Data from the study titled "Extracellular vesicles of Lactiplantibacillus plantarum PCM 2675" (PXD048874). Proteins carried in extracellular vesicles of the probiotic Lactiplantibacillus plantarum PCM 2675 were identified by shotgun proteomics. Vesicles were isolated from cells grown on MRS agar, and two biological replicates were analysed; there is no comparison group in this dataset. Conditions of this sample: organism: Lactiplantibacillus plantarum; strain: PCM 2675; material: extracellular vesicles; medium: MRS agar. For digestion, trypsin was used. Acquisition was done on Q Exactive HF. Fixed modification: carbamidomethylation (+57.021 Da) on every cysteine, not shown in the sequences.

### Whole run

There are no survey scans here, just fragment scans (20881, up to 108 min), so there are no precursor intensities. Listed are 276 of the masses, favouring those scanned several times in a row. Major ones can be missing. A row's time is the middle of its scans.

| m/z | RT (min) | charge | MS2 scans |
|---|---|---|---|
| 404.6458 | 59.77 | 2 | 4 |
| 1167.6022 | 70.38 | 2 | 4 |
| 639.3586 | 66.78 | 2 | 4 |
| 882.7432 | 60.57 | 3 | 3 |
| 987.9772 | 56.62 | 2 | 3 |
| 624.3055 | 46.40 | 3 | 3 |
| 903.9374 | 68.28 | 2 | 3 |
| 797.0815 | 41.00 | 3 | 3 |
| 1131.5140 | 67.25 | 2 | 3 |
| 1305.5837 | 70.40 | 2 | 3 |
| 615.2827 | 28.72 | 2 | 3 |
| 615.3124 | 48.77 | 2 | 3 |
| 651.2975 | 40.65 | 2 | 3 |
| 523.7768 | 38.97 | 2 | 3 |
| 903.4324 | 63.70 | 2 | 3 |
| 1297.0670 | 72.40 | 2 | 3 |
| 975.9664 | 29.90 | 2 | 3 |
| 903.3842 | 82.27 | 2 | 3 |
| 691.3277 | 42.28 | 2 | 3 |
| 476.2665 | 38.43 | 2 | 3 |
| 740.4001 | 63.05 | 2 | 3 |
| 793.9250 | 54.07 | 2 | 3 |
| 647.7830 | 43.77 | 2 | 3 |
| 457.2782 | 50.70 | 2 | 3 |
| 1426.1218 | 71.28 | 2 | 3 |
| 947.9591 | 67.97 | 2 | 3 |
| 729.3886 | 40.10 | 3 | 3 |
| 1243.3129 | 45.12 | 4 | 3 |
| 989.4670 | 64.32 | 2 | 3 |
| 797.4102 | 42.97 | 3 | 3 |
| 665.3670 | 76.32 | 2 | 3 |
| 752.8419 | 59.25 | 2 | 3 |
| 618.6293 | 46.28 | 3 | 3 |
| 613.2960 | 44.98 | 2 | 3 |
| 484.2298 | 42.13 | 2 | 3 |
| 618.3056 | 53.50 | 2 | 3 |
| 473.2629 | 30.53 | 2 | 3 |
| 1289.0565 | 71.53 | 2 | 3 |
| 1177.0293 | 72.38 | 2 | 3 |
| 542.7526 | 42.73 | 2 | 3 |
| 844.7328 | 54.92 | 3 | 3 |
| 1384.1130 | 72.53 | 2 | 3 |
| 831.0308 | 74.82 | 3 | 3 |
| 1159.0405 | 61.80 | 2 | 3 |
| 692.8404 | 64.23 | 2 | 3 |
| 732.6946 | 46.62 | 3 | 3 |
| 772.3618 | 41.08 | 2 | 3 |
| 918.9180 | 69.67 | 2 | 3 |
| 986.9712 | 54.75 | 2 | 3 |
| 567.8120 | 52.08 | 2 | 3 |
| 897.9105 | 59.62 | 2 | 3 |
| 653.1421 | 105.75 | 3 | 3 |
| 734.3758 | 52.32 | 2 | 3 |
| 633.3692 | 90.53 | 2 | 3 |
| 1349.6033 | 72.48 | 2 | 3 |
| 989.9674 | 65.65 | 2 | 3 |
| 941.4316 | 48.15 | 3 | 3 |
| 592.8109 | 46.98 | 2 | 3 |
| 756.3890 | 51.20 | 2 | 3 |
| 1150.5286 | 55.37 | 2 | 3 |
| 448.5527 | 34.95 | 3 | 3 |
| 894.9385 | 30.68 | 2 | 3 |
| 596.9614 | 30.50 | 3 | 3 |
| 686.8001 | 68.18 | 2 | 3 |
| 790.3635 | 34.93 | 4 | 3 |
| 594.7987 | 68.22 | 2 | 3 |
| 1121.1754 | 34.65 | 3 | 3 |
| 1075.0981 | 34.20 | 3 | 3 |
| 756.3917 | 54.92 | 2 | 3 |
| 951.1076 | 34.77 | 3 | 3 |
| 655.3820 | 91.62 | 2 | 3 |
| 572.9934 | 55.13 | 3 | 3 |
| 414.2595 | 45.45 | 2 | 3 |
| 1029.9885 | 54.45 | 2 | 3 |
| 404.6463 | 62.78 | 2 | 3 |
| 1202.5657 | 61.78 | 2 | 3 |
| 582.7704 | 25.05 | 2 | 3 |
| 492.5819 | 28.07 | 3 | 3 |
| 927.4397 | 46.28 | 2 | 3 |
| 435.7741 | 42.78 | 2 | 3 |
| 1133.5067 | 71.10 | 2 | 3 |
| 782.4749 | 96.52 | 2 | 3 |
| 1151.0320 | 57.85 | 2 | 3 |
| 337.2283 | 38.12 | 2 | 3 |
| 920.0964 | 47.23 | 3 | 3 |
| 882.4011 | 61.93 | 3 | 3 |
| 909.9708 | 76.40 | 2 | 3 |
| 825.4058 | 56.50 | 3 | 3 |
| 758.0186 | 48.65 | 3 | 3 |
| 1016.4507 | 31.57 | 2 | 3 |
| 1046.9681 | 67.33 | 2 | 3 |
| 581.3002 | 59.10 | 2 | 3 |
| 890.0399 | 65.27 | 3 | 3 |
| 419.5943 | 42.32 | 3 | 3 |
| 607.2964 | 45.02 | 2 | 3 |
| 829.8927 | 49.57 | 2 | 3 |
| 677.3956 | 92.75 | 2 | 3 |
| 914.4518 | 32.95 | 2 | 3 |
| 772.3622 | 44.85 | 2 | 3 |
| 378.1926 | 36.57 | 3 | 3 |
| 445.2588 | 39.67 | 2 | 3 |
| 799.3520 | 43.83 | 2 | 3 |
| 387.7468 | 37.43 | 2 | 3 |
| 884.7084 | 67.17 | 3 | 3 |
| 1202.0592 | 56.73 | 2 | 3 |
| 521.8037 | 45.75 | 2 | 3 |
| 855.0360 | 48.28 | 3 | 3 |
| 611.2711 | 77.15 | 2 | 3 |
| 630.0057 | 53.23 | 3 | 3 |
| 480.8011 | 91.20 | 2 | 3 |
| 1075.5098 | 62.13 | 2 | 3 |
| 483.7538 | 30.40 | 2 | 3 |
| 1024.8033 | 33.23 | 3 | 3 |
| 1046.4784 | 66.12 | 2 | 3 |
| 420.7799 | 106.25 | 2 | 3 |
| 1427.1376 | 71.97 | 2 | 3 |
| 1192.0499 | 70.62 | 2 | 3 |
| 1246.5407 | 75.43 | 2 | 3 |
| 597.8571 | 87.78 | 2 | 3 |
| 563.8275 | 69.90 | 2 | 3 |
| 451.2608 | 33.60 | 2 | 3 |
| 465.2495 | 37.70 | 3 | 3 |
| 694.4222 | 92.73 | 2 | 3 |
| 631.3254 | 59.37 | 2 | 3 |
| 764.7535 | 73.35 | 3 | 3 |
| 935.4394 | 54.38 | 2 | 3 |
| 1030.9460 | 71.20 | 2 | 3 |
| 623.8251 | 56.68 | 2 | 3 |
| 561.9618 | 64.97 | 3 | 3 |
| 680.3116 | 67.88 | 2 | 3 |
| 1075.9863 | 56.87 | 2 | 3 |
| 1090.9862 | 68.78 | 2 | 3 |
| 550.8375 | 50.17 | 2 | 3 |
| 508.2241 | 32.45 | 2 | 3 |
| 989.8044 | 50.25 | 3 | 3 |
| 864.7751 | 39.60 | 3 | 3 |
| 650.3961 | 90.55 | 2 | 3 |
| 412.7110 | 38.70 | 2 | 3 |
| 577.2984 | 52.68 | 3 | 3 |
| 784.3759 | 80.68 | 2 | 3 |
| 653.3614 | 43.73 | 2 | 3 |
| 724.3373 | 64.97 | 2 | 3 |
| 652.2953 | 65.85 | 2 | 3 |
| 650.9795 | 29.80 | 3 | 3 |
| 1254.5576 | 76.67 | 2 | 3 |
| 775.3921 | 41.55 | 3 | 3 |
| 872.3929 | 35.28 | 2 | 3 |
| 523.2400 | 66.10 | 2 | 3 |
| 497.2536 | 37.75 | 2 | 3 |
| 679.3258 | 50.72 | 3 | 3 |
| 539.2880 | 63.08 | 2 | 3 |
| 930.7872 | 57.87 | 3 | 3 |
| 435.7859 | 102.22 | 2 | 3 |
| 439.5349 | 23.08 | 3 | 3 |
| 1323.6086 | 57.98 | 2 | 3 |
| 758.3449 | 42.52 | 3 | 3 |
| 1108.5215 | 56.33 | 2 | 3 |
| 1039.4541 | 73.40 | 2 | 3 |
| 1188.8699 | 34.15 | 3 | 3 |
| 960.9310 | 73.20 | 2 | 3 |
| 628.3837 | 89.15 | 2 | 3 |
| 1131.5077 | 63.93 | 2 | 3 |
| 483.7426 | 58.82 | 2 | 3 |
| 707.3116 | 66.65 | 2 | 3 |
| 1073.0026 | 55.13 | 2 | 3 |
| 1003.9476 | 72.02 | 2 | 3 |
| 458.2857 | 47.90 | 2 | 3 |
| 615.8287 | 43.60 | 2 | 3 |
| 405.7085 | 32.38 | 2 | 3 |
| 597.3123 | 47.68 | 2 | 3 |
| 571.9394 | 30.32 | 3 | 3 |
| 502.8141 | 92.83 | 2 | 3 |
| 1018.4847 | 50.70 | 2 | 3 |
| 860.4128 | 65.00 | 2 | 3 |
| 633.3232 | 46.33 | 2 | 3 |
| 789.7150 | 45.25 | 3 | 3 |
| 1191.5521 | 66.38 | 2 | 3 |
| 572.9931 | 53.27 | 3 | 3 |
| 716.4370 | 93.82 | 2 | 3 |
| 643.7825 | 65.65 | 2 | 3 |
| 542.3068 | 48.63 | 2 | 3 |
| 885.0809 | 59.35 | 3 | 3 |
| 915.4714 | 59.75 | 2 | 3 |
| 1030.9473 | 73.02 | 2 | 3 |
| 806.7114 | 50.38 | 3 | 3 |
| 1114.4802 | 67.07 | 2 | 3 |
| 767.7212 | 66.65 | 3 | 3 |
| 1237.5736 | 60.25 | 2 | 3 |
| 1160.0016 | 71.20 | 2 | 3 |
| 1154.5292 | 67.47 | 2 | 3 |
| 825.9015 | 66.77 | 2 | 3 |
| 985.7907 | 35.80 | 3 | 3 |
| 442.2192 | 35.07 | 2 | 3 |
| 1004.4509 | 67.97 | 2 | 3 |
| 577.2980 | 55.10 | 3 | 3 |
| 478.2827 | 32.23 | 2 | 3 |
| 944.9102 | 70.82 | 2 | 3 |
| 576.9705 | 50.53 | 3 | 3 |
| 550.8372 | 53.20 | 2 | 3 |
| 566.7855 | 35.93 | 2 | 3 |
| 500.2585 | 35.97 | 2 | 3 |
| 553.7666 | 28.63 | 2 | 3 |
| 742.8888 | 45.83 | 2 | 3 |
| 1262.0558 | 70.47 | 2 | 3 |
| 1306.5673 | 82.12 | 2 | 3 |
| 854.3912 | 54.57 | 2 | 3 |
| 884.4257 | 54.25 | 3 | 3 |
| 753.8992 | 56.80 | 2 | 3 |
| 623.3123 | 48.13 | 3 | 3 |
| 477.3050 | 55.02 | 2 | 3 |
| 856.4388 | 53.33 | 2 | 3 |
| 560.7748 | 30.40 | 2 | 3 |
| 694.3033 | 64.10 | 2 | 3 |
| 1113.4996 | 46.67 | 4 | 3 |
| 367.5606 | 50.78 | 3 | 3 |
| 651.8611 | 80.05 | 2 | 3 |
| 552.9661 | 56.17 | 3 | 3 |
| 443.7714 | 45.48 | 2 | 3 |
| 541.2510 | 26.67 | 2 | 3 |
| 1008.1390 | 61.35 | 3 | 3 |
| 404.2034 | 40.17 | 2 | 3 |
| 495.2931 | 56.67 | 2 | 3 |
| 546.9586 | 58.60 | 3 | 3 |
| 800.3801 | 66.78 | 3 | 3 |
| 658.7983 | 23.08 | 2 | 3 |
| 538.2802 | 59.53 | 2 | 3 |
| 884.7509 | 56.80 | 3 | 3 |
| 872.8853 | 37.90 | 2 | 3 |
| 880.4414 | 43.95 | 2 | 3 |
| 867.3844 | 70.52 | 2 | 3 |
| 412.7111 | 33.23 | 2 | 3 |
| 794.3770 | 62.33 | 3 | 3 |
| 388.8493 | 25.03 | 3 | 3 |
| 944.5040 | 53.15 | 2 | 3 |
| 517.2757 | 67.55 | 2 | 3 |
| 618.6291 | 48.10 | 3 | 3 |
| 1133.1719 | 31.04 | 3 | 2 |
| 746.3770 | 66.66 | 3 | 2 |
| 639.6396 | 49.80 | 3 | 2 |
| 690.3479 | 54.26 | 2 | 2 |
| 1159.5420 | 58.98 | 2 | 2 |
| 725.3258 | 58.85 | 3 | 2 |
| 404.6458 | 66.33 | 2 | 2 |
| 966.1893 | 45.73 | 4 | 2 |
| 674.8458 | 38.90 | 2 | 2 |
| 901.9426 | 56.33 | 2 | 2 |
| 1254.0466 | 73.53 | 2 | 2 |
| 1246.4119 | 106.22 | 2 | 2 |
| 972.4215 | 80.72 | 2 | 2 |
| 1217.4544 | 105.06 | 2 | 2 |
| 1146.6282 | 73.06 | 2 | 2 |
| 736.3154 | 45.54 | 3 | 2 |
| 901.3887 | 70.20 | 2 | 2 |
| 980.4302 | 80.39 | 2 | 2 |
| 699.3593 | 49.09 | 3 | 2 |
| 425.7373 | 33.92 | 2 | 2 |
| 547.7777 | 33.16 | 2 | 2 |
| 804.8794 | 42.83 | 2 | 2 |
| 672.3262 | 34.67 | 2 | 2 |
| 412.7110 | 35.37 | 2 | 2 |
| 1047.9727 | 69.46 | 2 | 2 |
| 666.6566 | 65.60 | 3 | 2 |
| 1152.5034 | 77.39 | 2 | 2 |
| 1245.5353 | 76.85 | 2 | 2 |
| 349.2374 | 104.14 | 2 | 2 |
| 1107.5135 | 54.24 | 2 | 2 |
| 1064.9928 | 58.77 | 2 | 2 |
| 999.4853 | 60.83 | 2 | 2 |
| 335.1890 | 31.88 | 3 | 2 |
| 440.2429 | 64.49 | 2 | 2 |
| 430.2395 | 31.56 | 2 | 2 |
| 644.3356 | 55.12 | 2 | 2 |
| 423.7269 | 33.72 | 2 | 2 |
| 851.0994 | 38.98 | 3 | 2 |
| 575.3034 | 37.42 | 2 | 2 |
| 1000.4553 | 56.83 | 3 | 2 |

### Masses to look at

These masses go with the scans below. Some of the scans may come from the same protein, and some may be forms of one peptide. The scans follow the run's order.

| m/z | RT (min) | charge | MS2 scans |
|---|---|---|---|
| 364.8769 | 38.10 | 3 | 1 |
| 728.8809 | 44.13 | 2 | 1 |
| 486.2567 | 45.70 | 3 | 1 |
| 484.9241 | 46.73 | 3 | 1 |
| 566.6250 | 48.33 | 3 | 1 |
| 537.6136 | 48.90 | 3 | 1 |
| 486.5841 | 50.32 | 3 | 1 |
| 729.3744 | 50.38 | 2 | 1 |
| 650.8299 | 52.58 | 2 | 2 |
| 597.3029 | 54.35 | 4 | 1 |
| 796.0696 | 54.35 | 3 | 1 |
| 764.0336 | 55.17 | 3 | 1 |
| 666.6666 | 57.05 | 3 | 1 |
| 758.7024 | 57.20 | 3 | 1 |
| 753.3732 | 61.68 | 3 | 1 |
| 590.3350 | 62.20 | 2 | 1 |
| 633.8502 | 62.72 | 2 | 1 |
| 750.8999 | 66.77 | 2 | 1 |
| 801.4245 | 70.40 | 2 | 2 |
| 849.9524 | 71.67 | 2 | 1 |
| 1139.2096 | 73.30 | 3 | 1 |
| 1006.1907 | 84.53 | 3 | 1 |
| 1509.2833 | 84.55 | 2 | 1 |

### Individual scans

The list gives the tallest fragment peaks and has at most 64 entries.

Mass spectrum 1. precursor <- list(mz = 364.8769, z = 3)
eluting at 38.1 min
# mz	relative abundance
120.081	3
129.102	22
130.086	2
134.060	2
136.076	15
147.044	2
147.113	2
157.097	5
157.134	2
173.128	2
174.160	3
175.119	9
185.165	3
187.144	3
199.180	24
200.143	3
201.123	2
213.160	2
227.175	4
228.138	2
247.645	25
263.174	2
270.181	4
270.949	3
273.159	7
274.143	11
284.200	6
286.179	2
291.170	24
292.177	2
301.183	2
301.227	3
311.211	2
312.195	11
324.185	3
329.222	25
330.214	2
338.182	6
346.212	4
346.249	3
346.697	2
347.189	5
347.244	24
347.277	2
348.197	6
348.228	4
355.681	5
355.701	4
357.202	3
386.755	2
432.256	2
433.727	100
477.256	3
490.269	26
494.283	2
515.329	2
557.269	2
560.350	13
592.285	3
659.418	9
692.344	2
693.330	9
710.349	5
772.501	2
Proposed peptide: LLGVTDYRR, toss-up, 50%; LIGVTDYRR, toss-up, 50%
Mass alone cannot separate the I and L versions.
From: SH3 domain-containing protein (JH395_04225, A0AAX1KBQ8, Lactiplantibacillus plantarum)
Identified fragments for the leading candidate:
129.102 → internal-GV-CO
136.076 → imm(Y)
157.097 → internal-GV
173.128 → internal-VT-CO
175.119 → y1
199.180 → a2
201.123 → internal-VT
227.175 → b2
247.645 → y3++
270.181 → internal-LGV
284.200 → b3
355.681 → y5++
433.727 → y7++
477.256 → y3-NH3
490.269 → y8++
494.283 → y3
592.285 → y4-NH3
692.344 → y5-H2O
693.330 → y5-NH3

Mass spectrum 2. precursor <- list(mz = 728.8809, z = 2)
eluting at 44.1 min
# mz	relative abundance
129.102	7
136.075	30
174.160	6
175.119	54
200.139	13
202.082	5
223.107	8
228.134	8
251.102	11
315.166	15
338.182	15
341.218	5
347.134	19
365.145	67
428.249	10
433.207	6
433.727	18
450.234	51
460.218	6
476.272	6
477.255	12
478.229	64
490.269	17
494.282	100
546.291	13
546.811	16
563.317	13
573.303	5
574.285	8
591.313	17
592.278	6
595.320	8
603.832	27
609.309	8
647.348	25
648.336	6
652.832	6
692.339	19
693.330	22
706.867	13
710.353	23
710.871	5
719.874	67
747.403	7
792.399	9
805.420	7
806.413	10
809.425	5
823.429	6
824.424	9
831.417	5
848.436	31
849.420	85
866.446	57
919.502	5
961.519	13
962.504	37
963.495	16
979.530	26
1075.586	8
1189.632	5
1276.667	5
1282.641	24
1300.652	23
Proposed peptide: YSNLIGVTDYRR, likely, 70%; YSNLLGVTDYRR, long shot, 25%
Mass alone cannot separate the I and L versions.
From: SH3 domain-containing protein (JH395_04225, A0AAX1KBQ8, Lactiplantibacillus plantarum)
Identified fragments for the leading candidate:
136.075 → imm(Y)
175.119 → y1
200.139 → internal-NL-CO
202.082 → internal-SN
223.107 → a2
228.134 → internal-NL
251.102 → b2
315.166 → internal-SNL
341.218 → internal-NLI
347.134 → b3-H2O
365.145 → b3
428.249 → internal-SNLI
433.727 → y7++
450.234 → a4
460.218 → b4-H2O
476.272 → y3-H2O
477.255 → y3-NH3
478.229 → b4
490.269 → y8++
494.282 → y3
546.811 → y9++
563.317 → a5
573.303 → b5-H2O
574.285 → b5-NH3
591.313 → b5
592.278 → y4-NH3
595.320 → y10-NH3++
603.832 → y10++
609.309 → y4
647.348 → y11++
648.336 → b6
693.330 → y5-NH3
710.353 → y5
719.874 → p-H2O++
747.403 → b7
792.399 → y6-NH3
809.425 → y6
831.417 → b8-NH3
849.420 → y7-NH3
866.446 → y7
961.519 → y8-H2O
962.504 → y8-NH3
979.530 → y8
1075.586 → y9-NH3
1189.632 → y10-NH3
1276.667 → y11-NH3
1282.641 → b11

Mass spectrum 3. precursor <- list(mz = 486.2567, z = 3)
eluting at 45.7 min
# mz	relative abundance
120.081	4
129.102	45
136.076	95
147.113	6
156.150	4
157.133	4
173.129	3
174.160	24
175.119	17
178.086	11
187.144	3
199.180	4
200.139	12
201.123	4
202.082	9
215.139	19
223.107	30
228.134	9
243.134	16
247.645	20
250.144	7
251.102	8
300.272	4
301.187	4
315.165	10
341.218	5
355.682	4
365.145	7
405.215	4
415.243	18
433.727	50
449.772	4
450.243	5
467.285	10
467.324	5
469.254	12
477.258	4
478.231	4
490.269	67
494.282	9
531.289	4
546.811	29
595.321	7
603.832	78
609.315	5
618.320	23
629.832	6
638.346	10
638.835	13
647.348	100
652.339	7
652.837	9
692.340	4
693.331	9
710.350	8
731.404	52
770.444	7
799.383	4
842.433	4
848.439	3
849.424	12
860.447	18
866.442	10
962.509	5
Proposed peptide: YSNLIGVTDYRR, likely, 70%; YSNLLGVTDYRR, long shot, 25%
Mass alone cannot separate the I and L versions.
From: SH3 domain-containing protein (JH395_04225, A0AAX1KBQ8, Lactiplantibacillus plantarum)
Identified fragments for the leading candidate:
136.076 → imm(Y)
173.129 → internal-VT-CO
175.119 → y1
200.139 → internal-NL-CO
201.123 → internal-VT
202.082 → internal-SN
223.107 → a2
228.134 → internal-NL
247.645 → y3++
251.102 → b2
315.165 → internal-SNL
341.218 → internal-NLI
355.682 → y5++
365.145 → b3
405.215 → y6++
433.727 → y7++
477.258 → y3-NH3
478.231 → b4
490.269 → y8++
494.282 → y3
546.811 → y9++
595.321 → y10-NH3++
603.832 → y10++
609.315 → y4
638.346 → y11-H2O++
638.835 → y11-NH3++
647.348 → y11++
692.340 → y5-H2O
693.331 → y5-NH3
710.350 → y5
849.424 → y7-NH3
866.442 → y7
962.509 → y8-NH3

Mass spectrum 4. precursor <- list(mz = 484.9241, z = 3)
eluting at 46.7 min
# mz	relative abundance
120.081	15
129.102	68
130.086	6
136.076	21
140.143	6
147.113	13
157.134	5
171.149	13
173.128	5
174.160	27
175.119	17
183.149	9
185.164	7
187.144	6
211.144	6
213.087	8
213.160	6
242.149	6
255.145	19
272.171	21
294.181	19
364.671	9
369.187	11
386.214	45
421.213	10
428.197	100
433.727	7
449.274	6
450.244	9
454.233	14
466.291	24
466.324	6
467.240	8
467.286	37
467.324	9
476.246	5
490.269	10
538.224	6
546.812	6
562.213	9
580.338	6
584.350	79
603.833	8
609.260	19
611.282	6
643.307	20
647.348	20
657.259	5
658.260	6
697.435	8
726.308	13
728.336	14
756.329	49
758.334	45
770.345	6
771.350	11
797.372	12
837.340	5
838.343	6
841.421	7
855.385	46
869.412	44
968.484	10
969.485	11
Proposed peptide: VEDHGAFLVVNPR, near certain, 99%
From: SH3 domain-containing protein (JH395_04225, A0AAX1KBQ8, Lactiplantibacillus plantarum)
Identified fragments:
120.081 → imm(F)
175.119 → y1
255.145 → y2-NH3
272.171 → y2
369.187 → y3-NH3
386.214 → y3
538.224 → b5
584.350 → y5
609.260 → b6
697.435 → y6
728.336 → a7
756.329 → b7
841.421 → a8
869.412 → b8
968.484 → b9
969.485 → b9 13C

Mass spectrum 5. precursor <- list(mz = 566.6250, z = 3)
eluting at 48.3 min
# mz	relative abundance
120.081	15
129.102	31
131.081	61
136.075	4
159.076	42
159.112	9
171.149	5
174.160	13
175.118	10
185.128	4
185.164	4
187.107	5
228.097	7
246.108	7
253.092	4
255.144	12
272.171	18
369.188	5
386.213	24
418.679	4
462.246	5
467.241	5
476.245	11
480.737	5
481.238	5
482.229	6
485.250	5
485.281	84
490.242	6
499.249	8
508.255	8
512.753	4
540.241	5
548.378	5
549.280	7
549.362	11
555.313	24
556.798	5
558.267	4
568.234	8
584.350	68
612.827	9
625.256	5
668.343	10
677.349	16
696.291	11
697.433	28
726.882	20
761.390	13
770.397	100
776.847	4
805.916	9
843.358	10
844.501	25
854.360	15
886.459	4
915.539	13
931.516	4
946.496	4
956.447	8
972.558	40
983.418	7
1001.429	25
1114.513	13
Compared with scan 4, the neutral mass is about 245.10 Da heavier. Shared peaks include scan 4's y1, y2, y3, y5 and y6. Shifted by that mass: scan 4's b6 to 854.360 (b9 here), b7 to 1001.429 (b10 here), b8 to 1114.513 (b11 here).
Proposed peptide: SASVEDHGAFLVVNPR, near certain, 99%
From: SH3 domain-containing protein (JH395_04225, A0AAX1KBQ8, Lactiplantibacillus plantarum)
Identified fragments:
120.081 → imm(F)
131.081 → a2
159.076 → b2
159.112 → internal-SV-CO
175.118 → y1
187.107 → internal-SV
228.097 → b3-H2O
246.108 → b3
253.092 → internal-DH
255.144 → y2-NH3
272.171 → y2
369.188 → y3-NH3
386.213 → y3
418.679 → b9-H2O++
485.281 → y4
555.313 → y10++
584.350 → y5
612.827 → y11++
668.343 → y12-H2O++
677.349 → y12++
697.433 → y6
726.882 → y13++
761.390 → y14-H2O++
770.397 → y14++
805.916 → y15++
844.501 → y7
854.360 → b9
915.539 → y8
972.558 → y9
983.418 → b10-H2O
1001.429 → b10
1114.513 → b11

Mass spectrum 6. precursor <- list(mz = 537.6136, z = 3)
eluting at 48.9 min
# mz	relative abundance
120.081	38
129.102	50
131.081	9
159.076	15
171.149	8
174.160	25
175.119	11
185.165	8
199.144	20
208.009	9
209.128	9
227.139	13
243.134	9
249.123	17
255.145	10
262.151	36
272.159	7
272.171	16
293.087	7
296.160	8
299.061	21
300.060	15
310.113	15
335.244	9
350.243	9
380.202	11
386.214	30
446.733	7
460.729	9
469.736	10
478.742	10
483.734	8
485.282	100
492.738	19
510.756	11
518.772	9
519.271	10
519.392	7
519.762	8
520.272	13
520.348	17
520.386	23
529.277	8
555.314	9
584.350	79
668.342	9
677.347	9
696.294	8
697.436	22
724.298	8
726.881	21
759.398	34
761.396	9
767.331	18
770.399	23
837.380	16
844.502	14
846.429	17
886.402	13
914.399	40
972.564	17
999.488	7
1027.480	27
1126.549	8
Against scan 5, this peptide measures about 87.03 Da lighter. Recurring here: that scan's y5, y6, y7, y9, y10++, y12++, y13++ and y14++. Shifted by that mass: scan 5's b3 to 159.076 (b2 here), b9 to 767.331 (b8 here), b10 to 914.399 (b9 here), b11 to 1027.480 (b10 here).
Proposed peptide: ASVEDHGAFLVVNPR, near certain, 99%
From: SH3 domain-containing protein (JH395_04225, A0AAX1KBQ8, Lactiplantibacillus plantarum)
Identified fragments:
120.081 → imm(F)
131.081 → a2
159.076 → b2
171.149 → internal-VV-CO
175.119 → y1
199.144 → internal-VV
255.145 → y2-NH3
272.171 → y2
310.113 → internal-DHG
386.214 → y3
485.282 → y4
555.314 → y10++
584.350 → y5
668.342 → y12-H2O++
677.347 → y12++
696.294 → b7
697.436 → y6
726.881 → y13++
761.396 → y14-H2O++
767.331 → b8
770.399 → y14++
844.502 → y7
886.402 → a9
914.399 → b9
972.564 → y9
999.488 → a10
1027.480 → b10
1126.549 → b11

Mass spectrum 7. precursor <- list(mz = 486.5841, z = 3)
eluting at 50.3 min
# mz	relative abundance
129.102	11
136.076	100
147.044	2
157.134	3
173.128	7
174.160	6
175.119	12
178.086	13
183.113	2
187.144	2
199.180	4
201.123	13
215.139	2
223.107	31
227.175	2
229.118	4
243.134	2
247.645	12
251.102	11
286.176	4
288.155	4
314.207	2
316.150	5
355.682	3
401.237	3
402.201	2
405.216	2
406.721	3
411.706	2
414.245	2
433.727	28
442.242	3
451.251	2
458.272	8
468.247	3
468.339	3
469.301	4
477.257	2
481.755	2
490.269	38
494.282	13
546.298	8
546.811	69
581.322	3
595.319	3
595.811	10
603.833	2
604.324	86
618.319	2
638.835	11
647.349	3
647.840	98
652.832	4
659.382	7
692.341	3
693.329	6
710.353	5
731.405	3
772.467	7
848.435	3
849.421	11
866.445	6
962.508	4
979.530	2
Proposed peptide: YSN(deam)LLGVTDYRR, toss-up, 50%; YSN(deam)LIGVTDYRR, toss-up, 50%
Mass alone cannot separate the I and L versions.
From: SH3 domain-containing protein (JH395_04225, A0AAX1KBQ8, Lactiplantibacillus plantarum)
Identified fragments for the leading candidate:
136.076 → imm(Y)
173.128 → internal-VT-CO
175.119 → y1
183.113 → internal-VT-H2O
199.180 → internal-LL-CO
201.123 → internal-VT
223.107 → a2
227.175 → internal-LL
229.118 → internal-N(deam)L
247.645 → y3++
251.102 → b2
316.150 → internal-SN(deam)L
355.682 → y5++
405.216 → y6++
433.727 → y7++
477.257 → y3-NH3
481.755 → y8-NH3++
490.269 → y8++
494.282 → y3
546.811 → y9++
595.319 → y10-H2O++
595.811 → y10-NH3++
604.324 → y10++
638.835 → y11-H2O++
647.840 → y11++
692.341 → y5-H2O
693.329 → y5-NH3
710.353 → y5
848.435 → y7-H2O
866.445 → y7
962.508 → y8-NH3
979.530 → y8

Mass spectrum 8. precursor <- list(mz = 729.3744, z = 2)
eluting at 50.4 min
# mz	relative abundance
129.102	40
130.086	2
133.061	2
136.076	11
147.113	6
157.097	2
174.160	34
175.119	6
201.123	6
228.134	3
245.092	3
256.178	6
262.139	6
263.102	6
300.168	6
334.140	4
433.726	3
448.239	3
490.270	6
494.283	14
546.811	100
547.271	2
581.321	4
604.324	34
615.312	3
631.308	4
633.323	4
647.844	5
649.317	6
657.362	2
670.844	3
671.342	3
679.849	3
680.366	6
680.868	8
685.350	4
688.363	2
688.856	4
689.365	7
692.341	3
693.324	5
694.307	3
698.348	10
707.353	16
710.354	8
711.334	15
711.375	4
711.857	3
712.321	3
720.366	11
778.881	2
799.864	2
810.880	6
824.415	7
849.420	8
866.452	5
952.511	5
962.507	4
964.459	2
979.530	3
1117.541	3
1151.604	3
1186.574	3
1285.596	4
Proposed peptide: YSN(deam)LLGVTDYRR, toss-up, 50%; YSN(deam)LIGVTDYRR, toss-up, 50%
Mass alone cannot separate the I and L versions.
From: SH3 domain-containing protein (JH395_04225, A0AAX1KBQ8, Lactiplantibacillus plantarum)
Identified fragments for the leading candidate:
129.102 → internal-GV-CO
136.076 → imm(Y)
157.097 → internal-GV
175.119 → y1
201.123 → internal-VT
433.726 → y7++
490.270 → y8++
494.283 → y3
546.811 → y9++
604.324 → y10++
631.308 → b6-H2O
647.844 → y11++
649.317 → b6
692.341 → y5-H2O
693.324 → y5-NH3
710.354 → y5
720.366 → p-H2O++
866.452 → y7
962.507 → y8-NH3
964.459 → b9
979.530 → y8

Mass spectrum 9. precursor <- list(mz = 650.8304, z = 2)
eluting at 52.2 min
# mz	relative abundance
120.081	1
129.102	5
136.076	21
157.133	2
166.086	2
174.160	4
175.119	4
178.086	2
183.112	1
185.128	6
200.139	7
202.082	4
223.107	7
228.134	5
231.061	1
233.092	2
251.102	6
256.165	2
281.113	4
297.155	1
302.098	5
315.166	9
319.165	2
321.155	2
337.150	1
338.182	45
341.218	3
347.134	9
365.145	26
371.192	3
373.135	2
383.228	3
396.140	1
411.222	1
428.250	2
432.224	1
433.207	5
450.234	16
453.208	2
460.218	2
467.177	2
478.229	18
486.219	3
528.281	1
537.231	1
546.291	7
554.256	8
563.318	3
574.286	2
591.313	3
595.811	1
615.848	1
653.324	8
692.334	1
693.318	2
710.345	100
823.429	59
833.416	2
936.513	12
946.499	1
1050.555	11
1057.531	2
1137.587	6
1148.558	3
Proposed peptide: YSNLIGVTDYR, likely, 70%; YSNLLGVTDYR, long shot, 25%
Mass alone cannot separate the I and L versions.
From: SH3 domain-containing protein (JH395_04225, A0AAX1KBQ8, Lactiplantibacillus plantarum)
Identified fragments for the leading candidate:
136.076 → imm(Y)
175.119 → y1
200.139 → internal-NL-CO
202.082 → internal-SN
223.107 → a2
228.134 → internal-NL
233.092 → b2-H2O
251.102 → b2
297.155 → internal-SNL-H2O
315.166 → internal-SNL
321.155 → y2-NH3
337.150 → a3
338.182 → y2
341.218 → internal-NLI
347.134 → b3-H2O
365.145 → b3
428.250 → internal-SNLI
450.234 → a4
453.208 → y3
460.218 → b4-H2O
478.229 → b4
537.231 → y4-NH3
554.256 → y4
563.318 → a5
574.286 → b5-NH3
591.313 → b5
653.324 → y5
692.334 → y6-H2O
693.318 → y6-NH3
710.345 → y6
823.429 → y7
936.513 → y8
1050.555 → y9
1137.587 → y10

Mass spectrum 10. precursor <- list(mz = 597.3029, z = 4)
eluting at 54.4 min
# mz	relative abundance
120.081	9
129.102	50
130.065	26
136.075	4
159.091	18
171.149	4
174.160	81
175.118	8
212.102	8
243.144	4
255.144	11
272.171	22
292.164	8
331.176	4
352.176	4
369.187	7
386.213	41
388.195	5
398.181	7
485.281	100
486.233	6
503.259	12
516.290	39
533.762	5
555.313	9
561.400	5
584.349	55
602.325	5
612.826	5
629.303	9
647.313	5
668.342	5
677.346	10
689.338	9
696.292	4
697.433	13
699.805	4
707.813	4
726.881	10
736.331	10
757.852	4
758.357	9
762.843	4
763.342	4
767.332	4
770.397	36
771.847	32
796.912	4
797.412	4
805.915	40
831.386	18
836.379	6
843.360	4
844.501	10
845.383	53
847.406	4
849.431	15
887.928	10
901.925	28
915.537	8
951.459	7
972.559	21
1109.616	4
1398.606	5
Relative to scan 5, the neutral mass is about 688.33 Da heavier. Shared peaks include that scan's y8, y9, y10++, y11++, y12++, y13++, y14++ and y15++. Shifted by that mass: scan 5's b2 to 847.406 (b7 here).
Proposed peptide: KYPNWSASVEDHGAFLVVNPR, near certain, 99%
From: SH3 domain-containing protein (JH395_04225, A0AAX1KBQ8, Lactiplantibacillus plantarum)
Identified fragments:
120.081 → imm(F)
136.075 → imm(Y)
159.091 → imm(W)
175.118 → y1
212.102 → internal-PN
243.144 → y4++
255.144 → y2-NH3
272.171 → y2
292.164 → b2
369.187 → y3-NH3
386.213 → y3
398.181 → internal-PNW
485.281 → y4
486.233 → b4-NH3
503.259 → b4
555.313 → y10++
584.349 → y5
612.826 → y11++
668.342 → y12-H2O++
677.346 → y12++
689.338 → b5
697.433 → y6
726.881 → y13++
736.331 → b13++
758.357 → b6-H2O
762.843 → b14-H2O++
763.342 → b14-NH3++
770.397 → y14++
771.847 → b14++
796.912 → y15-H2O++
797.412 → y15-H2O++ 13C
805.915 → y15++
836.379 → b15-H2O++
844.501 → y7
845.383 → b15++
847.406 → b7
849.431 → y16++
901.925 → b16++
915.537 → y8
951.459 → b17++
972.559 → y9
1109.616 → y10

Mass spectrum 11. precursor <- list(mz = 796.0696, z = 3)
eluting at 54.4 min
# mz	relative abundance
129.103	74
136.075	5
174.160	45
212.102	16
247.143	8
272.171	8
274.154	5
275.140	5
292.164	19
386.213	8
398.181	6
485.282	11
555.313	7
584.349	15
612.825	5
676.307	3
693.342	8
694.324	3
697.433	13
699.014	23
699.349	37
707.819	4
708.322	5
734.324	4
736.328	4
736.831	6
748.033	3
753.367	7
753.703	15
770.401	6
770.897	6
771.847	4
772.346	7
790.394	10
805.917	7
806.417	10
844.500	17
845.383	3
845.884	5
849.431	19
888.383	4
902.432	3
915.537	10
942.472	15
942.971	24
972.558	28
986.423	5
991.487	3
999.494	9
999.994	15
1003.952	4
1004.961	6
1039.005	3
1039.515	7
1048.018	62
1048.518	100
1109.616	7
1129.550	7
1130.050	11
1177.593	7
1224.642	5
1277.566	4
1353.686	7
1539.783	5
Same neutral mass as scan 10, in a different charge state and at about the same time. Shared peaks include scan 10's y8, y9, y10, y10++, y11++, y14++, y15++ and y16++.
Proposed peptide: KYPNWSASVEDHGAFLVVNPR, near certain, 99%
From: SH3 domain-containing protein (JH395_04225, A0AAX1KBQ8, Lactiplantibacillus plantarum)
Identified fragments:
136.075 → imm(Y)
212.102 → internal-PN
272.171 → y2
274.154 → b2-H2O
275.140 → b2-NH3
292.164 → b2
386.213 → y3
398.181 → internal-PNW
485.282 → y4
555.313 → y10++
584.349 → y5
612.825 → y11++
697.433 → y6
699.014 → y19+++
699.349 → y19+++ 13C
707.819 → b12++
708.322 → b12++ 13C
736.328 → b13++
736.831 → b13++ 13C
753.367 → y20+++
753.703 → y20+++ 13C
770.401 → y14++
770.897 → y14++ 13C
771.847 → b14++
772.346 → b14++ 13C
790.394 → p-NH3+++
805.917 → y15++
806.417 → y15++ 13C
844.500 → y7
845.383 → b15++
845.884 → b15++ 13C
849.431 → y16++
915.537 → y8
942.472 → y17++
942.971 → y17++ 13C
972.558 → y9
999.494 → y18++
999.994 → y18++ 13C
1039.005 → y19-H2O++
1039.515 → y19-H2O++ 13C
1048.018 → y19++
1048.518 → y19++ 13C
1109.616 → y10
1129.550 → y20++
1130.050 → y20++ 13C
1224.642 → y11
1277.566 → b11
1353.686 → y12
1539.783 → y14

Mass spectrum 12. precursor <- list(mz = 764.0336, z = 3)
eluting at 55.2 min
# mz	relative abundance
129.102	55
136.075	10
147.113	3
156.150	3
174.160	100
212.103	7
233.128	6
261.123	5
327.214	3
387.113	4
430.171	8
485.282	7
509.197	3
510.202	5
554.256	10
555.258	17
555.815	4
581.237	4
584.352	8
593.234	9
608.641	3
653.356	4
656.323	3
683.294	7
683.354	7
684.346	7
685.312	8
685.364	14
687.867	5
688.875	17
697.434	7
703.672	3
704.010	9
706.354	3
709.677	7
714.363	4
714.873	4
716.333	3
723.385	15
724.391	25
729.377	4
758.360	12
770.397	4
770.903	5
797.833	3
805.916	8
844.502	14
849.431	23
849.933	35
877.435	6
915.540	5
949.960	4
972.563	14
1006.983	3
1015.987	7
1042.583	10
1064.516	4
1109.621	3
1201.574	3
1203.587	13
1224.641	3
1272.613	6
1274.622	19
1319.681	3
Relative to scan 10, the neutral mass is about 96.10 Da lighter. Shared peaks include that scan's y6, y7, y8, y9, y10, y14++, y15++ and y16++. Moved by the same mass: scan 10's b5 to 593.234 (b4 here).
Proposed peptide: YPNW(diox)SASVEDHGAFLVVNPR, very likely, 85%
From: SH3 domain-containing protein (JH395_04225, A0AAX1KBQ8, Lactiplantibacillus plantarum)
Identified fragments:
136.075 → imm(Y)
233.128 → a2
261.123 → b2
430.171 → internal-PNW(diox)
485.282 → y4
584.352 → y5
593.234 → b4
697.434 → y6
709.677 → y19+++
758.360 → p-NH3+++
770.397 → y14++
770.903 → y14++ 13C
805.916 → y15++
844.502 → y7
849.431 → y16++
849.933 → y16++ 13C
915.540 → y8
949.960 → y17-NH3++
972.563 → y9
1006.983 → y18-NH3++
1109.621 → y10
1224.641 → y11

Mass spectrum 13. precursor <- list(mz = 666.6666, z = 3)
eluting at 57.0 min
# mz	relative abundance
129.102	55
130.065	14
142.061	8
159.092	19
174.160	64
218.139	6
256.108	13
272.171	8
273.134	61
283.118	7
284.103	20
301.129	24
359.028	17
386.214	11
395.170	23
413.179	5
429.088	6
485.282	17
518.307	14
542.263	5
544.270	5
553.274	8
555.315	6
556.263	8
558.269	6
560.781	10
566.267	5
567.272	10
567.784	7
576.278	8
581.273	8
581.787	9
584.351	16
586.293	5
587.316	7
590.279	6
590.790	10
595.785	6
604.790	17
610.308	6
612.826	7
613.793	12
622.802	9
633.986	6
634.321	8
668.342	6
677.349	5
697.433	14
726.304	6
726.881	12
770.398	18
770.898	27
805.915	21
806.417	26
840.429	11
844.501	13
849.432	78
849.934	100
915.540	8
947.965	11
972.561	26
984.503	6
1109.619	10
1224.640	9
Compared with scan 5, this peptide measures about 300.12 Da heavier. Shared peaks include scan 5's y8, y9, y10++, y11++, y12++, y13++, y14++ and y15++.
Proposed peptide: NWSASVEDHGAFLVVNPR, near certain, 99%
From: SH3 domain-containing protein (JH395_04225, A0AAX1KBQ8, Lactiplantibacillus plantarum)
Identified fragments:
159.092 → imm(W)
272.171 → y2
273.134 → a2
283.118 → b2-H2O
284.103 → b2-NH3
301.129 → b2
386.214 → y3
485.282 → y4
555.315 → y10++
584.351 → y5
612.826 → y11++
668.342 → y12-H2O++
677.349 → y12++
697.433 → y6
726.881 → y13++
770.398 → y14++
770.898 → y14++ 13C
805.915 → y15++
806.417 → y15++ 13C
840.429 → y16-H2O++
844.501 → y7
849.432 → y16++
849.934 → y16++ 13C
915.540 → y8
972.561 → y9
1109.619 → y10
1224.640 → y11

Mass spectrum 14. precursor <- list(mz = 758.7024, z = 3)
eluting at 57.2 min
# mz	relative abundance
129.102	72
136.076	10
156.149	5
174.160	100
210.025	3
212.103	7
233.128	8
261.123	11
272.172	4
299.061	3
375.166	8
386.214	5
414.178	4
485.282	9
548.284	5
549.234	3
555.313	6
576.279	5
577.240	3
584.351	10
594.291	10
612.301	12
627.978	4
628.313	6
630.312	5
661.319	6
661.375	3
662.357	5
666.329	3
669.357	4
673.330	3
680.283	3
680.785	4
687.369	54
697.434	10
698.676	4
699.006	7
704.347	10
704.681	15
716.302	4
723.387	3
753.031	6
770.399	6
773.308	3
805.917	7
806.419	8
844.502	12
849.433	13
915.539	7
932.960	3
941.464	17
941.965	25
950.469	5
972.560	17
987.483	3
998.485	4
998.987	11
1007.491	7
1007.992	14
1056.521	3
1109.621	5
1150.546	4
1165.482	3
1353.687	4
Relative to scan 12, this peptide measures about 15.99 Da lighter. Recurring here: scan 12's y6, y7, y8, y9, y10, y14++, y15++ and y16++. Shifted by that mass, divided by the ion's charge: scan 12's b4 to 577.240, y19+++ to 704.347.
Proposed peptide: YPNW(ox)SASVEDHGAFLVVNPR, very likely, 90%
From: SH3 domain-containing protein (JH395_04225, A0AAX1KBQ8, Lactiplantibacillus plantarum)
Identified fragments:
136.076 → imm(Y)
233.128 → a2
261.123 → b2
272.172 → y2
375.166 → b3
386.214 → y3
414.178 → internal-PNW(ox)
485.282 → y4
555.313 → y10++
577.240 → b4
584.351 → y5
680.283 → b12++
680.785 → b12++ 13C
697.434 → y6
704.347 → y19+++
704.681 → y19+++ 13C
753.031 → p-NH3+++
770.399 → y14++
805.917 → y15++
806.419 → y15++ 13C
844.502 → y7
849.433 → y16++
915.539 → y8
941.464 → y17-H2O++
941.965 → y17-NH3++
950.469 → y17++
972.560 → y9
998.485 → y18-H2O++
998.987 → y18-NH3++
1007.491 → y18++
1007.992 → y18++ 13C
1109.621 → y10
1165.482 → b10
1353.687 → y12

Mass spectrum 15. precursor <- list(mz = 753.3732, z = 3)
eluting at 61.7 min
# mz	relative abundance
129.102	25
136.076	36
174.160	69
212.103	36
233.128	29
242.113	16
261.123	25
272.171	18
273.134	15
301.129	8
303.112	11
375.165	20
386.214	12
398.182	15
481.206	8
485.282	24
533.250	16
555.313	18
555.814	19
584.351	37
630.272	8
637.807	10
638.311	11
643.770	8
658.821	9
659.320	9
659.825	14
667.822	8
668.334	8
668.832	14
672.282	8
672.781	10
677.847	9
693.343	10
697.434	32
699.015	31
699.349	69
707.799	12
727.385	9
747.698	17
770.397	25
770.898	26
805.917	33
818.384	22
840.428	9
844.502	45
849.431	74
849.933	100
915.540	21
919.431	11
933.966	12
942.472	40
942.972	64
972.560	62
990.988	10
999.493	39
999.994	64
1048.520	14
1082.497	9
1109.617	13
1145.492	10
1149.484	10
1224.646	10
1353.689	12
Compared with scan 14, the neutral mass is about 15.99 Da lighter. The peaks in common include scan 14's y8, y9, y10, y10++, y12, y14++, y15++ and y16++. Moved by the same mass, divided by the ion's charge: scan 14's b10 to 1149.484, b12++ to 672.282, y17++ to 942.472, y18++ to 999.493, y19+++ to 699.015.
Proposed peptide: YPNWSASVEDHGAFLVVNPR, near certain, 99%
From: SH3 domain-containing protein (JH395_04225, A0AAX1KBQ8, Lactiplantibacillus plantarum)
Identified fragments:
136.076 → imm(Y)
212.103 → internal-PN
233.128 → a2
261.123 → b2
272.171 → y2
273.134 → internal-NW-CO
301.129 → internal-NW
375.165 → b3
386.214 → y3
398.182 → internal-PNW
481.206 → internal-VEDH
485.282 → y4
555.313 → y10++
555.814 → y10++ 13C
584.351 → y5
630.272 → b5-H2O
643.770 → b11++
668.832 → y12-NH3++
672.282 → b12++
672.781 → b12++ 13C
697.434 → y6
699.015 → y19+++
699.349 → y19+++ 13C
707.799 → b13++
747.698 → p-NH3+++
770.397 → y14++
770.898 → y14++ 13C
805.917 → y15++
840.428 → y16-H2O++
844.502 → y7
849.431 → y16++
849.933 → y16++ 13C
915.540 → y8
933.966 → y17-NH3++
942.472 → y17++
942.972 → y17++ 13C
972.560 → y9
990.988 → y18-NH3++
999.493 → y18++
999.994 → y18++ 13C
1109.617 → y10
1149.484 → b10
1224.646 → y11
1353.689 → y12

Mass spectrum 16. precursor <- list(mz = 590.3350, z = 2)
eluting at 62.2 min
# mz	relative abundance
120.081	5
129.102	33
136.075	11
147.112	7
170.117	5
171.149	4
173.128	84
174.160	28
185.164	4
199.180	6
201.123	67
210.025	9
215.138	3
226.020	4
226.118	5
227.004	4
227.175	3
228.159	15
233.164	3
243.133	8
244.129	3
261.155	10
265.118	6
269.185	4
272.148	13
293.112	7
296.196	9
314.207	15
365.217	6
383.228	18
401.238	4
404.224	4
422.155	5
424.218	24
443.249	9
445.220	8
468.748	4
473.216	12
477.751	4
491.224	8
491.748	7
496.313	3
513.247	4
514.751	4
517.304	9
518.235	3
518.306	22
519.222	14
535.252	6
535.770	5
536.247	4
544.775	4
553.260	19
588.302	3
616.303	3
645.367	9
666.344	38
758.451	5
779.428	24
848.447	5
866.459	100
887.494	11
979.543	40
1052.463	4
Proposed peptide: SLISIIEYNK, near certain, 99%
From: SH3 domain-containing protein (JH395_04225, A0AAX1KBQ8, Lactiplantibacillus plantarum)
Identified fragments:
129.102 → y1-H2O
136.075 → imm(Y)
147.112 → y1
173.128 → a2
199.180 → internal-LI-CO
201.123 → b2
215.138 → internal-IE-CO
227.175 → internal-LI
243.133 → internal-IE
244.129 → y2-NH3
261.155 → y2
265.118 → internal-EY-CO
293.112 → internal-EY
296.196 → b3-H2O
314.207 → b3
383.228 → b4-H2O
401.238 → b4
424.218 → y3
443.249 → internal-SIIE
496.313 → b5-H2O
535.252 → y4-H2O
553.260 → y4
666.344 → y5
779.428 → y6
848.447 → y7-H2O
866.459 → y7
979.543 → y8

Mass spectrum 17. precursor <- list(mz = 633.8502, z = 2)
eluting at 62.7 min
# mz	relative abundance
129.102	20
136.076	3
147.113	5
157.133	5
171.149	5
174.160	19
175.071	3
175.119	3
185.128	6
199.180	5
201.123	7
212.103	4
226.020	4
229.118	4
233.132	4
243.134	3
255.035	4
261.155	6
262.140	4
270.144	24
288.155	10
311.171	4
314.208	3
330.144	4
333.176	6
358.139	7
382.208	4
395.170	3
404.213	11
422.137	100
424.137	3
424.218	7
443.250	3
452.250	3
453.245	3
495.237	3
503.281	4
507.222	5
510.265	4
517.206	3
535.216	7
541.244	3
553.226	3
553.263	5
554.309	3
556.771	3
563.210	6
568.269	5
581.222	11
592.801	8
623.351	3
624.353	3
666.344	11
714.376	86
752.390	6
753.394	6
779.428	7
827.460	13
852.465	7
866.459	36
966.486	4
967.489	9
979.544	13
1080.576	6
Against scan 16, the neutral mass is about 87.03 Da heavier. Shared peaks include that scan's y1, y2, y3, y4, y5, y6, y7 and y8. Shifted by that mass: scan 16's b2 to 288.155 (b3 here).
Proposed peptide: SSLISIIEYNK, near certain, 99%
From: SH3 domain-containing protein (JH395_04225, A0AAX1KBQ8, Lactiplantibacillus plantarum)
Identified fragments:
129.102 → y1-H2O
136.076 → imm(Y)
147.113 → y1
175.071 → b2
261.155 → y2
270.144 → b3-H2O
288.155 → b3
314.208 → internal-SLI
424.218 → y3
443.250 → internal-SIIE
553.263 → y4
666.344 → y5
779.428 → y6
866.459 → y7
979.544 → y8

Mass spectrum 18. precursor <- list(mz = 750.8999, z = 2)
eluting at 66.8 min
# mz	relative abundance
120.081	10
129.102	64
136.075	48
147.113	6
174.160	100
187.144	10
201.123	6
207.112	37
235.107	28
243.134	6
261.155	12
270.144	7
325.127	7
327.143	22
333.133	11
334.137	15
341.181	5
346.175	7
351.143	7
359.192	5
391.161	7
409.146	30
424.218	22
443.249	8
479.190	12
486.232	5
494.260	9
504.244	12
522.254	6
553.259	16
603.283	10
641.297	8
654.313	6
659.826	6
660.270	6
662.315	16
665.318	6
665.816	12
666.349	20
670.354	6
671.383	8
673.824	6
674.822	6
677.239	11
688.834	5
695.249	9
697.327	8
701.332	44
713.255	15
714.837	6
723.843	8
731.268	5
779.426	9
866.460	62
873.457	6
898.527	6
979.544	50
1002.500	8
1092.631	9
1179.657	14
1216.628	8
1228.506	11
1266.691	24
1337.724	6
Relative to scan 17, this peptide measures about 234.10 Da heavier. Shared peaks include that scan's y1, y2, y3, y4, y5, y6, y7 and y8. Shifted by that mass: that scan's b3 to 522.254 (b5 here).
Proposed peptide: YASSLISIIEYNK, near certain, 99%
From: SH3 domain-containing protein (JH395_04225, A0AAX1KBQ8, Lactiplantibacillus plantarum)
Identified fragments:
129.102 → y1-H2O
136.075 → imm(Y)
147.113 → y1
207.112 → a2
235.107 → b2
261.155 → y2
359.192 → internal-ASSL
391.161 → b4-H2O
424.218 → y3
443.249 → internal-SIIE
494.260 → a5
504.244 → b5-H2O
522.254 → b5
553.259 → y4
666.349 → y5
779.426 → y6
866.460 → y7
979.544 → y8
1092.631 → y9
1179.657 → y10
1266.691 → y11
1337.724 → y12

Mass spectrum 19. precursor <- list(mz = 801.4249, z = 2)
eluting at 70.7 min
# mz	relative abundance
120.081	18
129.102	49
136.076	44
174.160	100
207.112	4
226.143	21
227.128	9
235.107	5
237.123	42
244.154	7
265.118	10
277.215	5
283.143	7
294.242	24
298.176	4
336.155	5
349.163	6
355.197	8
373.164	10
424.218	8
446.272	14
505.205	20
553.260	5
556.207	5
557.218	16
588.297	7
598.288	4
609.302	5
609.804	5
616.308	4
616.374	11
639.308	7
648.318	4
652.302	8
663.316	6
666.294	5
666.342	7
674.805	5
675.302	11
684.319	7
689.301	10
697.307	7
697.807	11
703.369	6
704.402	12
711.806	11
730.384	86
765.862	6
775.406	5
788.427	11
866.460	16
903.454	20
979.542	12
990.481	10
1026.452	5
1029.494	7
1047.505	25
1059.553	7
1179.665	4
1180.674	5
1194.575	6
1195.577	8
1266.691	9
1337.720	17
Relative to scan 18, the neutral mass is about 101.05 Da heavier. Shared peaks include that scan's y3, y4, y5, y7, y8, y10, y11 and y12. Moved by the same mass: that scan's b2 to 336.155 (b3 here).
Proposed peptide: TYASSLISIIEYNK, very likely, 95%
From: SH3 domain-containing protein (JH395_04225, A0AAX1KBQ8, Lactiplantibacillus plantarum)
Identified fragments:
129.102 → y1-H2O
136.076 → imm(Y)
237.123 → a2
265.118 → b2
336.155 → b3
424.218 → y3
553.260 → y4
666.342 → y5
866.460 → y7
979.542 → y8
1179.665 → y10
1180.674 → y10 13C
1266.691 → y11
1337.720 → y12

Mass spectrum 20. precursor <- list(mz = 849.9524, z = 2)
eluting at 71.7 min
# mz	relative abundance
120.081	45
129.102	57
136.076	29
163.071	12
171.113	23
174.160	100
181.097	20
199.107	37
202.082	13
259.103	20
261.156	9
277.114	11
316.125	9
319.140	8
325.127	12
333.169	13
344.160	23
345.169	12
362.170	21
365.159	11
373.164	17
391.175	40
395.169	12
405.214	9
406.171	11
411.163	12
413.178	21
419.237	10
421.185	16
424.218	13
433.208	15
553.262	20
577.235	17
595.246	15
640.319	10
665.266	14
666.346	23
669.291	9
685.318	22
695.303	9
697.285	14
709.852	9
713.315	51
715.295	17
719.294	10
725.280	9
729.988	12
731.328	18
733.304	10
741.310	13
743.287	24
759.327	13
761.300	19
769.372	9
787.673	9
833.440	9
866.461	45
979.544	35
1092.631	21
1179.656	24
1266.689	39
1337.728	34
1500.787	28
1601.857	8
Against scan 19, the neutral mass is about 97.06 Da heavier. The peaks in common include scan 19's y3, y4, y5, y7, y8, y10, y11 and y12. Shifted by that mass: scan 19's b2 to 362.170 (b3 here), b3 to 433.208 (b4 here).
Proposed peptide: PTYASSLISIIEYNK, near certain, 99%
From: SH3 domain-containing protein (JH395_04225, A0AAX1KBQ8, Lactiplantibacillus plantarum)
Identified fragments:
129.102 → y1-H2O
136.076 → imm(Y)
171.113 → a2
181.097 → b2-H2O
199.107 → b2
261.156 → y2
344.160 → b3-H2O
362.170 → b3
405.214 → a4
424.218 → y3
433.208 → b4
553.262 → y4
666.346 → y5
833.440 → b8
866.461 → y7
979.544 → y8
1092.631 → y9
1179.656 → y10
1266.689 → y11
1337.728 → y12
1500.787 → y13
1601.857 → y14

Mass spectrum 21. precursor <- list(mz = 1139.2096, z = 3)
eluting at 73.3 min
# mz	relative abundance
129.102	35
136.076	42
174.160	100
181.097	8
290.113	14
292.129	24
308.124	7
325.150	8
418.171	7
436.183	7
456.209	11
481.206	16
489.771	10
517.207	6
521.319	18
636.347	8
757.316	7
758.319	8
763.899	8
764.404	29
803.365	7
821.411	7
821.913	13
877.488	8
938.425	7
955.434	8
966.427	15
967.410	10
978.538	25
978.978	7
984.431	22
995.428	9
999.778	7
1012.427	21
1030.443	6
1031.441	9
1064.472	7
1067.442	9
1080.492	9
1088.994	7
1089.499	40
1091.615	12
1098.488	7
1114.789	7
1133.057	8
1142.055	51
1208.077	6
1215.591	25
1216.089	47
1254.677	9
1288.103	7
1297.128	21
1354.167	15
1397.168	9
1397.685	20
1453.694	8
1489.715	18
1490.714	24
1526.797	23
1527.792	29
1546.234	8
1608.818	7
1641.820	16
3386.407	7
Proposed peptide: GSYQGQSIYFPTQEWN(deam)GSQYITIQDAFRK picked at isotope +2, very likely, 90%
From: SH3 domain-containing protein (JH395_04225, A0AAX1KBQ8, Lactiplantibacillus plantarum)
Identified fragments:
129.102 → y1-H2O
136.076 → imm(Y)
290.113 → b3-H2O
292.129 → internal-YQ
308.124 → b3
418.171 → b4-H2O
436.183 → b4
456.209 → internal-PTQE
489.771 → y8++
521.319 → y4
636.347 → y5
757.316 → internal-PTQEWN(deam)
758.319 → internal-PTQEWN(deam) 13C
763.899 → y13++
764.404 → y6
803.365 → b8-H2O
821.411 → y14++
821.913 → y14++ 13C
877.488 → y7
966.427 → b9-H2O
967.410 → b9-NH3
978.538 → y8
978.978 → y16++
984.431 → b9
1091.615 → y9
1133.057 → y19-H2O++
1142.055 → y19++
1215.591 → y20++
1216.089 → y20++ 13C
1254.677 → y10
1288.103 → y21-H2O++
1297.128 → y21++
1397.168 → y23++
1489.715 → y25++
1526.797 → y13
1527.792 → y13 13C
1641.820 → y14

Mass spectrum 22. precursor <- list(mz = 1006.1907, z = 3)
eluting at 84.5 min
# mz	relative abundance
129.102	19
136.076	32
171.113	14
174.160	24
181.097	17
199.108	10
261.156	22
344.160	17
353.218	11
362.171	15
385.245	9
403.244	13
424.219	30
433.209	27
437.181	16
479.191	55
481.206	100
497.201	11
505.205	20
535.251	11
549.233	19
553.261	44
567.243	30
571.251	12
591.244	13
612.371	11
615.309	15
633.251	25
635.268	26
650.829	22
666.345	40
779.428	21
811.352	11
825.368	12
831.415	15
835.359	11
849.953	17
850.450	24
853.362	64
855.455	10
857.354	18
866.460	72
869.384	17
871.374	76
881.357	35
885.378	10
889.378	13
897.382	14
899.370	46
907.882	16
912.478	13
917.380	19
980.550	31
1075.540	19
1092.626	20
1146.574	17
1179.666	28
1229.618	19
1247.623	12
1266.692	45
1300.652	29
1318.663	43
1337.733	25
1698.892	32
Against scan 20, this peptide measures about 1317.66 Da heavier. The peaks in common include scan 20's y3, y4, y5, y7, y9, y10, y11 and y12.
Proposed peptide: VASLLQQDGYATAPTYASSLISIIEYNK, near certain, 99%
From: SH3 domain-containing protein (JH395_04225, A0AAX1KBQ8, Lactiplantibacillus plantarum)
Identified fragments:
129.102 → y1-H2O
136.076 → imm(Y)
171.113 → b2
181.097 → internal-PT-H2O
199.108 → internal-PT
261.156 → y2
344.160 → internal-PTY-H2O
353.218 → b4-H2O
362.171 → internal-PTY
385.245 → internal-ASLL
424.219 → y3
433.209 → internal-APTY
535.251 → y4-H2O
553.261 → y4
612.371 → b6
666.345 → y5
779.428 → y6
849.953 → y15++
850.450 → y15++ 13C
855.455 → b8
866.460 → y7
912.478 → b9
1075.540 → b10
1092.626 → y9
1146.574 → b11
1179.666 → y10
1229.618 → b12-H2O
1247.623 → b12
1266.692 → y11
1300.652 → b13-H2O
1318.663 → b13
1337.733 → y12
1698.892 → y15

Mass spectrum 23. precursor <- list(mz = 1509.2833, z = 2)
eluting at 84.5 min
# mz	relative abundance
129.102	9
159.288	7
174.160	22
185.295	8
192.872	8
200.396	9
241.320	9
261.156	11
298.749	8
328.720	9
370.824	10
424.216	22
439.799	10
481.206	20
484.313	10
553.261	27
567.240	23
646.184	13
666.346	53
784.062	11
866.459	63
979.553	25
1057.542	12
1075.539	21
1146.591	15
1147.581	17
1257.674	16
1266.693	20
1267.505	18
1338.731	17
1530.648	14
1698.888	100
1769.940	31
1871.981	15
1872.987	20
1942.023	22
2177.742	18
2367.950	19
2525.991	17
Proposed peptide: VASLLQQDGYATAPTYASSLISIIEYNK picked at isotope +1, very likely, 90%
From: SH3 domain-containing protein (JH395_04225, A0AAX1KBQ8, Lactiplantibacillus plantarum)
Identified fragments:
129.102 → y1-H2O
261.156 → y2
424.216 → y3
484.313 → b5
553.261 → y4
666.346 → y5
866.459 → y7
979.553 → y8
1057.542 → b10-H2O
1075.539 → b10
1146.591 → b11
1266.693 → y11
1698.888 → y15
1769.940 → y16
1942.023 → y18

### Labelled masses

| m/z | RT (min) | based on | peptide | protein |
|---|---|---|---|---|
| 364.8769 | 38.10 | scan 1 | LLGVTDYRR (I or L uncertain) | SH3 domain-containing protein (A0AAX1KBQ8) |
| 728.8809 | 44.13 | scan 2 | YSNLIGVTDYRR (I or L uncertain) | SH3 domain-containing protein (A0AAX1KBQ8) |
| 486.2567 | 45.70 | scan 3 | YSNLIGVTDYRR (I or L uncertain) | SH3 domain-containing protein (A0AAX1KBQ8) |
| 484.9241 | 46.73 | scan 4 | VEDHGAFLVVNPR | SH3 domain-containing protein (A0AAX1KBQ8) |
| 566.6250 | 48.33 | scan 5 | SASVEDHGAFLVVNPR | SH3 domain-containing protein (A0AAX1KBQ8) |
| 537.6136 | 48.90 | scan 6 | ASVEDHGAFLVVNPR | SH3 domain-containing protein (A0AAX1KBQ8) |
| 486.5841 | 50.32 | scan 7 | YSN(deam)LLGVTDYRR (I or L uncertain) | SH3 domain-containing protein (A0AAX1KBQ8) |
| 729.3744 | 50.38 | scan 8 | YSN(deam)LLGVTDYRR (I or L uncertain) | SH3 domain-containing protein (A0AAX1KBQ8) |
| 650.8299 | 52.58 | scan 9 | YSNLIGVTDYR (I or L uncertain) | SH3 domain-containing protein (A0AAX1KBQ8) |
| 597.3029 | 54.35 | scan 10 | KYPNWSASVEDHGAFLVVNPR | SH3 domain-containing protein (A0AAX1KBQ8) |
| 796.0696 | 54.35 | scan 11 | KYPNWSASVEDHGAFLVVNPR | SH3 domain-containing protein (A0AAX1KBQ8) |
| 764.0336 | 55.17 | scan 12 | YPNW(diox)SASVEDHGAFLVVNPR | SH3 domain-containing protein (A0AAX1KBQ8) |
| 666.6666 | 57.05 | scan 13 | NWSASVEDHGAFLVVNPR | SH3 domain-containing protein (A0AAX1KBQ8) |
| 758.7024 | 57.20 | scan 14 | YPNW(ox)SASVEDHGAFLVVNPR | SH3 domain-containing protein (A0AAX1KBQ8) |
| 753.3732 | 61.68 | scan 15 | YPNWSASVEDHGAFLVVNPR | SH3 domain-containing protein (A0AAX1KBQ8) |
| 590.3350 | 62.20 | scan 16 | SLISIIEYNK | SH3 domain-containing protein (A0AAX1KBQ8) |
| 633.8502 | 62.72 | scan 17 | SSLISIIEYNK | SH3 domain-containing protein (A0AAX1KBQ8) |
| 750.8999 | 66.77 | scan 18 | YASSLISIIEYNK | SH3 domain-containing protein (A0AAX1KBQ8) |
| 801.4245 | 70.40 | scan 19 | TYASSLISIIEYNK | SH3 domain-containing protein (A0AAX1KBQ8) |
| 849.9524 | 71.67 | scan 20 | PTYASSLISIIEYNK | SH3 domain-containing protein (A0AAX1KBQ8) |
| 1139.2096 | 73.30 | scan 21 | GSYQGQSIYFPTQEWN(deam)GSQYITIQDAFRK picked at isotope +2 | SH3 domain-containing protein (A0AAX1KBQ8) |
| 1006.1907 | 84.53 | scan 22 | VASLLQQDGYATAPTYASSLISIIEYNK | SH3 domain-containing protein (A0AAX1KBQ8) |
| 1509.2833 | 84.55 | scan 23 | VASLLQQDGYATAPTYASSLISIIEYNK picked at isotope +1 | SH3 domain-containing protein (A0AAX1KBQ8) |

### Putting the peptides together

- Scans 1, 2, 3, 4, 5, 6, 7, 8, 9, 10, 11, 12, 13, 14, 15, 16, 17, 18, 19, 20, 21, 22 and 23: 17 peptides of SH3 domain-containing protein (JH395_04225, A0AAX1KBQ8, Lactiplantibacillus plantarum). These scans cover residues 296-384 of its 785 residues.